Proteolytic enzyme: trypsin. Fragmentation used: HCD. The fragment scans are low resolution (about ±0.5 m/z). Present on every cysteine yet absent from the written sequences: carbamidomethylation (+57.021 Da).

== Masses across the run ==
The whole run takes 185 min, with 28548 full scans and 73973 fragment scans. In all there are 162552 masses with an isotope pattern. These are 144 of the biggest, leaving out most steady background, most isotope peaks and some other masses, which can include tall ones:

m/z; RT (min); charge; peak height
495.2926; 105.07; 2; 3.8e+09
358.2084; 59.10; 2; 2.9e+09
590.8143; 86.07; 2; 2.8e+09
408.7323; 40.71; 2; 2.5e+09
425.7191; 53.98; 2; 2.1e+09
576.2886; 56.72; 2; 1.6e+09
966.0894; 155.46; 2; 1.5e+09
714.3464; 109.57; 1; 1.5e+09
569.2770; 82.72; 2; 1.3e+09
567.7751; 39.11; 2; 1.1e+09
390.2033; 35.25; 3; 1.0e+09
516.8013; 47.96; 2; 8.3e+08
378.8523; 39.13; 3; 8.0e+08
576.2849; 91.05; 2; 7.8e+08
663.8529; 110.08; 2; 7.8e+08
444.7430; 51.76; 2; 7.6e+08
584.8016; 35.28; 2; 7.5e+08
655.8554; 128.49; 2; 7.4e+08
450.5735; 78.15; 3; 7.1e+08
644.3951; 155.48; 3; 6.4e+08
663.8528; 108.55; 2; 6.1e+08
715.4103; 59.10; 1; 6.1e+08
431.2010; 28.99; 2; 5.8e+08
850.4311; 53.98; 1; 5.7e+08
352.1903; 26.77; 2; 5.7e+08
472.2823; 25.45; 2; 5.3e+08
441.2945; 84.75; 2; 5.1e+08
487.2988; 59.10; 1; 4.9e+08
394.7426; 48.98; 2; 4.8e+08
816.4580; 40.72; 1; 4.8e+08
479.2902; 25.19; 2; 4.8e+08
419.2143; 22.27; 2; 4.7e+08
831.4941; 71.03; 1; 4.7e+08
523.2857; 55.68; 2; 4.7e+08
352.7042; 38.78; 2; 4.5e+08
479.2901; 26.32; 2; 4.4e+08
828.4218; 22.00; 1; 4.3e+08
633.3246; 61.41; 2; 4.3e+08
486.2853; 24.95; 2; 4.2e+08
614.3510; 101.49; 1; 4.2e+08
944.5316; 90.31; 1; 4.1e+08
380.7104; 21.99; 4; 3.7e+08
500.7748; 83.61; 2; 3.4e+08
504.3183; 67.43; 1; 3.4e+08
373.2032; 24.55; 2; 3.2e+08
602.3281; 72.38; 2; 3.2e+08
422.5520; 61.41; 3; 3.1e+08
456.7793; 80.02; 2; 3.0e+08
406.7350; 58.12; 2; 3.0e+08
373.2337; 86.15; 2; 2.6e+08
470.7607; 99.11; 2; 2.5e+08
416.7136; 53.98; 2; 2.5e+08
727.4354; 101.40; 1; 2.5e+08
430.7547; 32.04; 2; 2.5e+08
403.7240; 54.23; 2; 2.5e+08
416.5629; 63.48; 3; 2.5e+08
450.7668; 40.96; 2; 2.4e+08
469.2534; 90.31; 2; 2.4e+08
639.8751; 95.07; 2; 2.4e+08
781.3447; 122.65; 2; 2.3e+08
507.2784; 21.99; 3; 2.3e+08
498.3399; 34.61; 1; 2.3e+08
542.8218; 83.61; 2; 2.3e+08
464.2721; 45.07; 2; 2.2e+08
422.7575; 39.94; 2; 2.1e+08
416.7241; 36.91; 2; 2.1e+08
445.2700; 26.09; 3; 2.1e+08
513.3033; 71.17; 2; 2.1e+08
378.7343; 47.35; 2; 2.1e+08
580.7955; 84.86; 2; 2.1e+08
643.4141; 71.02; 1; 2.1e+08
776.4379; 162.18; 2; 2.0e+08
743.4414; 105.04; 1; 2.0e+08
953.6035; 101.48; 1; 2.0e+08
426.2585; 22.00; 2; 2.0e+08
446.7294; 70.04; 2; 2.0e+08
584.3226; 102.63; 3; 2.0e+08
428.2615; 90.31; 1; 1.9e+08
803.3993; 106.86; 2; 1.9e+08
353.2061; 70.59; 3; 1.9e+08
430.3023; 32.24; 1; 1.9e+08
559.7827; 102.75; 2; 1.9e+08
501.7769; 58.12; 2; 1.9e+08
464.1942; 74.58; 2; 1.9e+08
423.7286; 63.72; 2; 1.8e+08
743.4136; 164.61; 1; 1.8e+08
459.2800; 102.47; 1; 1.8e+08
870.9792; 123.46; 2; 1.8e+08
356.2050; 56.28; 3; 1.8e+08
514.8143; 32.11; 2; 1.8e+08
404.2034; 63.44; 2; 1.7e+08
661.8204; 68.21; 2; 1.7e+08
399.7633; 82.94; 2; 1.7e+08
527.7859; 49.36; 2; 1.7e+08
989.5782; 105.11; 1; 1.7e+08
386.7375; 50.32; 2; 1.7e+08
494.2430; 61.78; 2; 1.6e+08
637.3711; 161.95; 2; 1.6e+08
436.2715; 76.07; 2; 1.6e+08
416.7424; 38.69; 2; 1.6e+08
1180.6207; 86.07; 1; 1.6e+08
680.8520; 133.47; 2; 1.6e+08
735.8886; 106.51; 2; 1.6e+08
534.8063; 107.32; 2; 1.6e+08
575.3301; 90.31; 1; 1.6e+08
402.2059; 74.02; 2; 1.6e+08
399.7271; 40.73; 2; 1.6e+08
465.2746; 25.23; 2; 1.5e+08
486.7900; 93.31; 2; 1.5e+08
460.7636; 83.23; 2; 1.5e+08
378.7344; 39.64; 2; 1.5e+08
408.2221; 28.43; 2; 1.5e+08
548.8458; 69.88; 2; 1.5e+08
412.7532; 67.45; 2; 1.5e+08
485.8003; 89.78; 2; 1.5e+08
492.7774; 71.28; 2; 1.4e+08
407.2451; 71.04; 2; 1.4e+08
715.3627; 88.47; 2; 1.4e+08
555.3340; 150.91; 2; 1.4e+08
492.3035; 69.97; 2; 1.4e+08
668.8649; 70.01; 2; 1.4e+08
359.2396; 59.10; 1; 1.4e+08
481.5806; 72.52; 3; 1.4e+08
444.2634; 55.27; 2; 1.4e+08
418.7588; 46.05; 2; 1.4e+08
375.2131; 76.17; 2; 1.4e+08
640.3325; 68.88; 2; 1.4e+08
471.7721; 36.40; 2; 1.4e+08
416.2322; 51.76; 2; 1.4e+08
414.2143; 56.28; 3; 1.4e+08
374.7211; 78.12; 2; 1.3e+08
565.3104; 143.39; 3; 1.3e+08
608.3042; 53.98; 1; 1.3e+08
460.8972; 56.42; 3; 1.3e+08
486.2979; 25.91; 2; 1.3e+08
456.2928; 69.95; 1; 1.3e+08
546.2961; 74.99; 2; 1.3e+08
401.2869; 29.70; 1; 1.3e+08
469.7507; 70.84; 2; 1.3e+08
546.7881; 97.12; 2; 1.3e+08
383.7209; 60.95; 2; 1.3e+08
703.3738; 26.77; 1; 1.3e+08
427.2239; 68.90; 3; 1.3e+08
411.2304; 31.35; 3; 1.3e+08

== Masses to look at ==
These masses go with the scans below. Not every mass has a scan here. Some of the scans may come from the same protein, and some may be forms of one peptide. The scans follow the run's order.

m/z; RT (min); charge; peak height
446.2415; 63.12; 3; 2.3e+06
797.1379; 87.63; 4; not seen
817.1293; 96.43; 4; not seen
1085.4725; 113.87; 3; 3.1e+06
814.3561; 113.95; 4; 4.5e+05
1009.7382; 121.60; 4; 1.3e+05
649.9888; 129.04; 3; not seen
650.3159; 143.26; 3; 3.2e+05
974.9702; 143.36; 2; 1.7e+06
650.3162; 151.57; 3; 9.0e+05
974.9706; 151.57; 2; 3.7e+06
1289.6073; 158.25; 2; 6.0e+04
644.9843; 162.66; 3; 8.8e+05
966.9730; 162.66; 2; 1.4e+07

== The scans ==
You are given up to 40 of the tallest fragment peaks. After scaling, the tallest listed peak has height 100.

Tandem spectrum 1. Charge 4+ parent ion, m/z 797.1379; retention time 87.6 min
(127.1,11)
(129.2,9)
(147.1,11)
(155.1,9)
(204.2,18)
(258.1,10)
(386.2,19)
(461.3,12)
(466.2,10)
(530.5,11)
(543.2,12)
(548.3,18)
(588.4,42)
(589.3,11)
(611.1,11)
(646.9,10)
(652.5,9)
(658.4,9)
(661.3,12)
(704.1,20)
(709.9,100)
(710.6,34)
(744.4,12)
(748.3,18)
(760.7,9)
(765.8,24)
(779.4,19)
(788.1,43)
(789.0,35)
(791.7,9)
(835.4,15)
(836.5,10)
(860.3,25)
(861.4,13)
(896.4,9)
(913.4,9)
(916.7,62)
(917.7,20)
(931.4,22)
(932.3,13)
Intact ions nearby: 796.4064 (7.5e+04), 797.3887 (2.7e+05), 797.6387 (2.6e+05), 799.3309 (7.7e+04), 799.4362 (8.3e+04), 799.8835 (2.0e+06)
Interpreted peaks: y_1 +K = 147.1, y_2 +G = 204.2, y_5 +SAV = 461.3, y_6 +S = 548.3, y_7 +L = 661.3, y_8 +S = 748.3, y_9 +S = 835.4, y_13^2 = 588.4, y_17^2 = 788.1, y_19^2 +PC = 916.7, y_22^3 +PPT = 709.9, b_5 = 543.2, b_6 +D = 658.4, b_8 +SD = 860.3, b_9 +A = 931.4, b_9^2 = 466.2, b_9-H2O = 913.4, y_9 iso1 = 836.5, b_8 iso1 = 861.4, b_9 iso1 = 932.3
Proposed sequence: KDVSLDSDAAGPPTPCKPSSPGADSSLSSAVGK 90%

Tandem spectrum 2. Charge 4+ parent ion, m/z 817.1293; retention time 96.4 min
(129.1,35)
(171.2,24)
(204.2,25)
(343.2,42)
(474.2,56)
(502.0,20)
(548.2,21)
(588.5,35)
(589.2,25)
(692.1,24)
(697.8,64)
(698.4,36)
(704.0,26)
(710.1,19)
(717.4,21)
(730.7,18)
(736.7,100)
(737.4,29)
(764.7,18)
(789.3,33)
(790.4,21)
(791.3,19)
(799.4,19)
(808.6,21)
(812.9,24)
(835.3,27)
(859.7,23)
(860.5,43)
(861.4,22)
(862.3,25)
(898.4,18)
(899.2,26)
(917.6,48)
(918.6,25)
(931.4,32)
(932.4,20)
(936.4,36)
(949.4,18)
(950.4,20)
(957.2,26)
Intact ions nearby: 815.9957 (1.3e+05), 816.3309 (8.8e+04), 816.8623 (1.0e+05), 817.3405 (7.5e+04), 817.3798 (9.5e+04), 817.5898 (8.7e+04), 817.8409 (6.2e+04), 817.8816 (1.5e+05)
Against scan 1, the neutral mass is about 79.97 Da heavier. Shared peaks include scan 1's b_8, b_9, y_2, y_6, y_9 and y_13^2. Moved by the same mass, divided by the ion's charge: scan 1's y_22^3 to 736.7.
Interpreted peaks: y_2 +GK = 204.2, y_6 = 548.2, y_9 +SSL = 835.3, y_10 +D = 950.4, y_13^2 +PGA = 588.5, y_22^3 = 736.7, b_3 +KDV = 343.2, b_8 = 860.5, b_9 +A = 931.4, b_10^2 +A = 502.0, y_1-H2O = 129.1, b_20^3 or b_21-H3PO4^3 = 697.8, y_21^3 or y_22-H3PO4^3 = 704.0, a_7 or b_15-H2O^2 = 717.4, parent-H2O^4 = 812.9, b_8 iso1 = 861.4, b_9 iso1 = 932.4
Proposed sequence: KDVSLDSDAAGPPTPCKPSS(ph)PGADSSLSSAVGK 60%; else KDVSLDSDAAGPPTPCKPS(ph)SPGADSSLSSAVGK 15%; else KDVSLDSDAAGPPT(ph)PCKPSSPGADSSLSSAVGK 5%

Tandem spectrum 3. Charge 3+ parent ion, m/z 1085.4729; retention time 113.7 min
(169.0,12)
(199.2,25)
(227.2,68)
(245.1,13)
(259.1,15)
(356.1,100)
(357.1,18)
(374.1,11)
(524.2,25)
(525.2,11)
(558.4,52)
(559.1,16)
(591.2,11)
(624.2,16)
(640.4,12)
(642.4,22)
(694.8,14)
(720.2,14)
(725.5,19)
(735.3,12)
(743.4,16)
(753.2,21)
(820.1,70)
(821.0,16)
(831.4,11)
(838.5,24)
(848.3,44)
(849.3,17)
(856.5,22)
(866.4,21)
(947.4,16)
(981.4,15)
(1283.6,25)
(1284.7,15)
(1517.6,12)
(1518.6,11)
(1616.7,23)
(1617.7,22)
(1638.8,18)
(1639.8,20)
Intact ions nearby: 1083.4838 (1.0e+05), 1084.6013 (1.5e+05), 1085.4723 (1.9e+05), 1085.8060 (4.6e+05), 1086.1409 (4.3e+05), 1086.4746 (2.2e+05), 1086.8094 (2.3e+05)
Interpreted peaks: y_5 = 591.2, y_6 +E = 720.2, y_7 +Q = 848.3, y_8 +V = 947.4, y_10^2 +PA = 558.4, y_12 +PA = 1283.6, y_12^2 = 642.4, y_15 +PEE = 1638.8, y_15^2 = 820.1, b_5 = 624.2, b_6 +E = 753.2, b_7 +L = 866.4, b_8 +D = 981.4, b_11^2 +YDE = 694.8, b_12 +E = 1517.6, b_13 +V = 1616.7, y_2-NH3 = 259.1, y_7-NH3 = 831.4, b_6-H2O = 735.3, a_7 = 838.5, y_7 iso1 = 849.3, y_12 iso1 = 1284.7, b_12 iso1 = 1518.6, b_13 iso1 = 1617.7, y_15 iso1 = 1639.8
Proposed sequence: ELDEHELDYDEEVPEEPAPAVQEDEAEK 90%

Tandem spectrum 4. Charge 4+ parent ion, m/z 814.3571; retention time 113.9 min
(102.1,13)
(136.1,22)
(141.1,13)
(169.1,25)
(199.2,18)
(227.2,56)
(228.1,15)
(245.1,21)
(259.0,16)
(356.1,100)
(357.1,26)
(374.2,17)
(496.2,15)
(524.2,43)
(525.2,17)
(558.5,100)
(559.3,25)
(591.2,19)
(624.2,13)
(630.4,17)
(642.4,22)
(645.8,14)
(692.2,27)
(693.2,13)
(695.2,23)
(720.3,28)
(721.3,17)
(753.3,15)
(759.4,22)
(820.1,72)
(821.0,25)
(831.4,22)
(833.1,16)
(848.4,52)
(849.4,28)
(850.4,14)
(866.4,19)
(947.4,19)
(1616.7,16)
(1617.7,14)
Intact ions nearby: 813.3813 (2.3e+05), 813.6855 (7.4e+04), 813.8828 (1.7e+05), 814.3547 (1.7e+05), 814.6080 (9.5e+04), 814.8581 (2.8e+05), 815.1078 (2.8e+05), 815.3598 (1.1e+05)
Same neutral mass as scan 3, at another charge and at about the same time. Shared peaks include scan 3's b_13, y_5, y_6, y_7, y_8, y_10^2, y_12^2 and y_15^2.
Interpreted peaks: y_5 = 591.2, y_6 +E = 720.3, y_7 +Q = 848.4, y_8 +V = 947.4, y_10^2 +PA = 558.5, y_12^2 +PA = 642.4, y_15^2 +PEE = 820.1, b_5 = 624.2, b_6 +E = 753.3, b_7 +L = 866.4, b_10^2 +DYD = 630.4, b_11^2 +E = 695.2, b_12^2 +E = 759.4, b_13 +V = 1616.7, y_2-NH3 = 259.0, y_7-NH3 = 831.4, a_1 = 102.1, imm. Y = 136.1, y_7 iso1 = 849.4, b_13 iso1 = 1617.7
Proposed sequence: ELDEHELDYDEEVPEEPAPAVQEDEAEK 85%

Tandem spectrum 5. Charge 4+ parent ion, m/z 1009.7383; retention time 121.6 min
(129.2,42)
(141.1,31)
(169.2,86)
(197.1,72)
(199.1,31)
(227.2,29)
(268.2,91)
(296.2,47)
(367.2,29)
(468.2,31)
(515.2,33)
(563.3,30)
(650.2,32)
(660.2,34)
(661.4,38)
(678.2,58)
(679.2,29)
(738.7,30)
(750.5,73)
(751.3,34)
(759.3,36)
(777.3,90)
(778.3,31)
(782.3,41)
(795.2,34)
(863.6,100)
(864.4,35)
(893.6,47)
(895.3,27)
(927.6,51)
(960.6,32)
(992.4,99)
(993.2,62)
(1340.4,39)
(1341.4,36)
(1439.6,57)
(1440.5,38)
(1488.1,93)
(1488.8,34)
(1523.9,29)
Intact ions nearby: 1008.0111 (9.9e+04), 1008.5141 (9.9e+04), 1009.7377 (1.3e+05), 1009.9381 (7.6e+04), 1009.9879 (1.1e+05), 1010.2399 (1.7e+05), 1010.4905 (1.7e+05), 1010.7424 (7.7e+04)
Interpreted peaks: y_6 = 650.2, y_8 +QD = 893.6, y_13^2 = 750.5, y_15^2 +PE = 863.6, y_23^2 = 1340.4, y_25^2 +PT = 1439.6, y_26^2 +P = 1488.1, y_26^3 = 992.4, b_8 = 795.2, y_1-H2O = 129.2, b_6-H2O = 515.2, b_8-H2O = 777.3, y_24^3 or y_16^2 = 927.6, b_8-H2O iso1 = 778.3
Proposed sequence: GSESATYVPVAPPTPAW(kyn)QPEIKPEPAWHDQDETSSVK 30%

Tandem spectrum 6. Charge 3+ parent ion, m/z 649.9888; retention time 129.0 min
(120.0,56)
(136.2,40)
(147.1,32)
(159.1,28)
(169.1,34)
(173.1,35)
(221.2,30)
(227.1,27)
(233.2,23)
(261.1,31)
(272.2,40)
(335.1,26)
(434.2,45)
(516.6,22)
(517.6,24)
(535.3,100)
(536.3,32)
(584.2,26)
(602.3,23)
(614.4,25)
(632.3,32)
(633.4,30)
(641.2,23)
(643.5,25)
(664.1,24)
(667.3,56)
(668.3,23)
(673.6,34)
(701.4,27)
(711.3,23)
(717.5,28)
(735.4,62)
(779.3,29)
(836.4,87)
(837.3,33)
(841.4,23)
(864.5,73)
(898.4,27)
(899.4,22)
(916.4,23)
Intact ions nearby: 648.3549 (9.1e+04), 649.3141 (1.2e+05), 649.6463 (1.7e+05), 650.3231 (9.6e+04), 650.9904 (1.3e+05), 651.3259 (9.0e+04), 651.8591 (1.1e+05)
Interpreted peaks: y_4 = 434.2, y_5 +T = 535.3, y_7 +SL = 735.4, y_8 +T = 836.4, b_3 +NGY = 335.1, b_8 = 916.4, y_7-H2O = 717.5, b_8-H2O = 898.4, imm. F = 120.0, imm. Y = 136.2, y_5 iso1 = 536.3, y_8 iso1 = 837.3
Proposed sequence: NGYSLM(ox)FSPVTSLTTASR 90%

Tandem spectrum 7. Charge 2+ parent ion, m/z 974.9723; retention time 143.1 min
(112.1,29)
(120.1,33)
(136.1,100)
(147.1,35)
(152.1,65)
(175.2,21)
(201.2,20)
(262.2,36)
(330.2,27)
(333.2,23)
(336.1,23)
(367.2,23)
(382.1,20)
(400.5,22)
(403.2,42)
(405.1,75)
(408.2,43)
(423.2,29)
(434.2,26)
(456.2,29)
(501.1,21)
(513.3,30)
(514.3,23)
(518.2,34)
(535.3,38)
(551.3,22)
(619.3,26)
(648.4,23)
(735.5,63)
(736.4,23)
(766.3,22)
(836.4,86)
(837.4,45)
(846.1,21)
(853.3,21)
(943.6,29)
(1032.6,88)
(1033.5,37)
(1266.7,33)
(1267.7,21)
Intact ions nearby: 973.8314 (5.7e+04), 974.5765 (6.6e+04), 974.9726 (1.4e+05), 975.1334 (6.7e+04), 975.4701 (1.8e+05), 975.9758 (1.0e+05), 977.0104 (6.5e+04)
Relative to scan 6, the neutral mass is about 0.99 Da heavier. Shared peaks include that scan's y_4, y_5, y_7 and y_8.
Interpreted peaks: y_1 +R = 175.2, y_2 +S = 262.2, y_3 +A = 333.2, y_4 +T = 434.2, y_5 +T = 535.3, y_6 +L = 648.4, y_7 +S = 735.5, y_8 +T = 836.4, y_10 +PV = 1032.6, y_12 +FS = 1266.7, b_3 +N(deam)GY = 336.1, b_4 +S = 423.2, y_11-H2O^2 = 551.3, b_4-H2O = 405.1, b_5-H2O = 518.2, imm. F = 120.1, imm. Y = 136.1, y_7 iso1 = 736.4, y_8 iso1 = 837.4, y_10 iso1 = 1033.5, y_12 iso1 = 1267.7
Proposed sequence: N(deam)GYSLM(ox)FSPVTSLTTASR 98%

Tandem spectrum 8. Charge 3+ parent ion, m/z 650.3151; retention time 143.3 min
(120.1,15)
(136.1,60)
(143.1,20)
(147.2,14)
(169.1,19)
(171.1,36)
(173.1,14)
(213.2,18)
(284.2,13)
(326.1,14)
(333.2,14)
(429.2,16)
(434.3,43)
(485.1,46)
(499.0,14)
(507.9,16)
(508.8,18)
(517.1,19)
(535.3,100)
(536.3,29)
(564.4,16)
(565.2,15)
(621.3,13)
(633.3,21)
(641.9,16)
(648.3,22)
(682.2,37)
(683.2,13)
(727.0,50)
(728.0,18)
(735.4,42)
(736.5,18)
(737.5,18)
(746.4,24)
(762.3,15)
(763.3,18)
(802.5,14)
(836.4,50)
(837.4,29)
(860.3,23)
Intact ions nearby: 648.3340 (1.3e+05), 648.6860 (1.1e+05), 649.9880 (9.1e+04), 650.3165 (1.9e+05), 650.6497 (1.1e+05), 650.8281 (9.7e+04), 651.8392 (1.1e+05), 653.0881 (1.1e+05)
Same neutral mass as scan 7, in a different charge state and at about the same time. The peaks in common include scan 7's y_3, y_4, y_5, y_6, y_7 and y_8.
Interpreted peaks: y_3 +ASR = 333.2, y_4 +T = 434.3, y_5 +T = 535.3, y_6 +L = 648.3, y_7 +S = 735.4, y_8 +T = 836.4, y_10^2 +PV = 517.1, b_2 +N(deam)G = 173.1, b_9^2 or y_10-H2O^2 = 507.9, imm. F = 120.1, imm. Y = 136.1, y_7 iso1 = 736.5, y_8 iso1 = 837.4
Proposed sequence: N(deam)GYSLM(ox)FSPVTSLTTASR 95%

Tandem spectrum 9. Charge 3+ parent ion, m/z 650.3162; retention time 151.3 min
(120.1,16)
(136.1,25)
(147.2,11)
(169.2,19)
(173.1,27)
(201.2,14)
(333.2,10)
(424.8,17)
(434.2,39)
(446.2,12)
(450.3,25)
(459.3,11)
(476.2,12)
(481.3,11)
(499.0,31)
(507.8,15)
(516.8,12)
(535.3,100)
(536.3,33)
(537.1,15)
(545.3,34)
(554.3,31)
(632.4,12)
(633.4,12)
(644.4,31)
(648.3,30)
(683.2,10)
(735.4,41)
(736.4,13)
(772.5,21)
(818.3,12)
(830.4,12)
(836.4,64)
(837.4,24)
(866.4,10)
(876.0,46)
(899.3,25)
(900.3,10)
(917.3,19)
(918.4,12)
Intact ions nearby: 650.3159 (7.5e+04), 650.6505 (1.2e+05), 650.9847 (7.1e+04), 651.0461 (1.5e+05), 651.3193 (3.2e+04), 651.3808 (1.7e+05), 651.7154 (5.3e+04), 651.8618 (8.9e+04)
Same neutral mass as scan 7, in a different charge state, but 8 min later. Recurring here: scan 7's y_3, y_4, y_5, y_6, y_7 and y_8.
Interpreted peaks: y_3 +ASR = 333.2, y_4 +T = 434.2, y_5 +T = 535.3, y_6 +L = 648.3, y_7 +S = 735.4, y_8 +T = 836.4, y_10^2 +PV = 516.8, b_2 +N(deam)G = 173.1, b_6 = 683.2, b_7 +F = 830.4, b_8 +S = 917.3, y_8-H2O = 818.3, b_8-H2O = 899.3, b_9-H2O^2 = 499.0, y_9-H2O^2 or b_8^2 = 459.3, b_9^2 or y_10-H2O^2 = 507.8, parent-H2O^3 = 644.4, imm. F = 120.1, imm. Y = 136.1, y_7 iso1 = 736.4, y_8 iso1 = 837.4, b_8 iso1 = 918.4
Proposed sequence: N(deam)GYSLM(ox)FSPVTSLTTASR 98%

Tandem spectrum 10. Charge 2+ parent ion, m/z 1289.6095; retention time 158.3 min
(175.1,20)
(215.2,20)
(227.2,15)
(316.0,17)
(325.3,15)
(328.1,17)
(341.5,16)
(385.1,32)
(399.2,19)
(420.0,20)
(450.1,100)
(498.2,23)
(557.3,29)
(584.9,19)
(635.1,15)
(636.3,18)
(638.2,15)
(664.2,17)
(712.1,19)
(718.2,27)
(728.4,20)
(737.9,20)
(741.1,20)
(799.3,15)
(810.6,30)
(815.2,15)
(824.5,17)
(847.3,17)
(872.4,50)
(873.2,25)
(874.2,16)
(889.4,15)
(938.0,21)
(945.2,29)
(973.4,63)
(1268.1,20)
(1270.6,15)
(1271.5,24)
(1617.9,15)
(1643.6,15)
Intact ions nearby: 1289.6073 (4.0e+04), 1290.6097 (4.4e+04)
Interpreted peaks: y_1 +R = 175.1, y_4 +GFA = 450.1, y_6 +YD = 728.4, y_8 +GS = 872.4, y_9 +T = 973.4, y_12 +LLA = 1270.6, y_12^2 = 636.3, b_2 +DV = 215.2, b_3 +T = 316.0, b_4-H2O = 385.1, b_5-H2O = 498.2, y_8 iso1 = 873.2
Proposed sequence: DVTSLDW(kyn)NTNGTLLATGSYDGFAR 30%

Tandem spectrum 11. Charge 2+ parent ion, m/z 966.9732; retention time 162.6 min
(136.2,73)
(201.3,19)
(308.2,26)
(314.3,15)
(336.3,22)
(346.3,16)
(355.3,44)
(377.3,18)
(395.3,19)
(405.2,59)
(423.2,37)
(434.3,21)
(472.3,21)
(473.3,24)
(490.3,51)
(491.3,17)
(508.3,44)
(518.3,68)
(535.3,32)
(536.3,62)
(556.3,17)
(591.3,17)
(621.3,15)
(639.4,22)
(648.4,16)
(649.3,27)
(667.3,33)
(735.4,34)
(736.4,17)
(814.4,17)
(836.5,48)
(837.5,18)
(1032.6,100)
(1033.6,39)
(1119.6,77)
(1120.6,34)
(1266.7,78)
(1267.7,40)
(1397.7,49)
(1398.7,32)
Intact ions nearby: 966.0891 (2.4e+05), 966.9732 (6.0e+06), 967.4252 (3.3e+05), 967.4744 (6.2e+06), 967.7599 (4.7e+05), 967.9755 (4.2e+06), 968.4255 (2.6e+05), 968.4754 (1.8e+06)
Against scan 8, the neutral mass is about 15.99 Da lighter. The peaks in common include that scan's y_4, y_5, y_6, y_7 and y_8.
Interpreted peaks: y_4 = 434.3, y_5 +T = 535.3, y_6 +L = 648.4, y_7 +S = 735.4, y_8 +T = 836.5, y_10 +PV = 1032.6, y_11 +S = 1119.6, y_12 +F = 1266.7, y_13 +M = 1397.7, b_3 +N(deam)GY = 336.3, b_4 +S = 423.2, b_5 +L = 536.3, b_6 +M = 667.3, b_7 +F = 814.4, b_4-H2O = 405.2, b_5-H2O = 518.3, b_6-H2O = 649.3, a_3 = 308.2, a_4 = 395.3, a_5 = 508.3, a_6 = 639.4, imm. Y = 136.2, y_7 iso1 = 736.4, y_8 iso1 = 837.5, y_10 iso1 = 1033.6, y_11 iso1 = 1120.6, y_12 iso1 = 1267.7
Proposed sequence: N(deam)GYSLMFSPVTSLTTASR 98%

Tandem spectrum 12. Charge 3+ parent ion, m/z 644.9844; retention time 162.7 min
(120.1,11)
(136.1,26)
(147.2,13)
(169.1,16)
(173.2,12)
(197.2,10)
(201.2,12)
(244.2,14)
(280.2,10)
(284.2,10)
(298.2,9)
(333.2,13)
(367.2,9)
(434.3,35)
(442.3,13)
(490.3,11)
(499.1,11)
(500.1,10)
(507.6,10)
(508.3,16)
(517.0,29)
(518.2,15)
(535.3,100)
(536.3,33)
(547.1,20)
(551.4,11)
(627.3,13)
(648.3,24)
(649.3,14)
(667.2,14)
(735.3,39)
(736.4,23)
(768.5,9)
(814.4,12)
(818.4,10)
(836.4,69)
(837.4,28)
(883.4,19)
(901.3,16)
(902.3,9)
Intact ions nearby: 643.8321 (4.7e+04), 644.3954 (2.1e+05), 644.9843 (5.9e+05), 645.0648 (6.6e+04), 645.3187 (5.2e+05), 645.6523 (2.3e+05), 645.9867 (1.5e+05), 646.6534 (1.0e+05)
Same neutral mass as scan 11, at another charge and at about the same time. Recurring here: that scan's b_6, b_7, y_4, y_5, y_6, y_7 and y_8.
Interpreted peaks: y_3 +ASR = 333.2, y_4 +T = 434.3, y_5 +T = 535.3, y_6 +L = 648.3, y_7 +S = 735.3, y_8 +T = 836.4, y_10^2 +PV = 517.0, b_2 +N(deam)G = 173.2, b_6 = 667.2, b_7 +F = 814.4, b_8 +S = 901.3, y_8-H2O = 818.4, y_11-H2O^2 = 551.4, b_8-H2O = 883.4, imm. F = 120.1, imm. Y = 136.1, y_7 iso1 = 736.4, y_8 iso1 = 837.4, b_8 iso1 = 902.3
Proposed sequence: N(deam)GYSLMFSPVTSLTTASR 98%

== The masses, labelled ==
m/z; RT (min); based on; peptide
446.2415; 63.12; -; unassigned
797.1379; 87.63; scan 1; KDVSLDSDAAGPPTPCKPSSPGADSSLSSAVGK
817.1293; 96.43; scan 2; KDVSLDSDAAGPPTPCKPSS(ph)PGADSSLSSAVGK (uncertain)
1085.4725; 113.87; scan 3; ELDEHELDYDEEVPEEPAPAVQEDEAEK
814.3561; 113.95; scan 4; ELDEHELDYDEEVPEEPAPAVQEDEAEK
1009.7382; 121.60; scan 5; GSESATYVPVAPPTPAW(kyn)QPEIKPEPAWHDQDETSSVK (only a guess)
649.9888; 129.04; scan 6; NGYSLM(ox)FSPVTSLTTASR
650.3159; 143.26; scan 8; N(deam)GYSLM(ox)FSPVTSLTTASR
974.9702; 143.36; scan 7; N(deam)GYSLM(ox)FSPVTSLTTASR
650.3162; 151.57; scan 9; N(deam)GYSLM(ox)FSPVTSLTTASR
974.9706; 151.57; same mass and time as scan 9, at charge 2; N(deam)GYSLM(ox)FSPVTSLTTASR
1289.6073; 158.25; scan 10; DVTSLDW(kyn)NTNGTLLATGSYDGFAR (only a guess)
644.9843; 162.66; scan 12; N(deam)GYSLMFSPVTSLTTASR
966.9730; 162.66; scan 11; N(deam)GYSLMFSPVTSLTTASR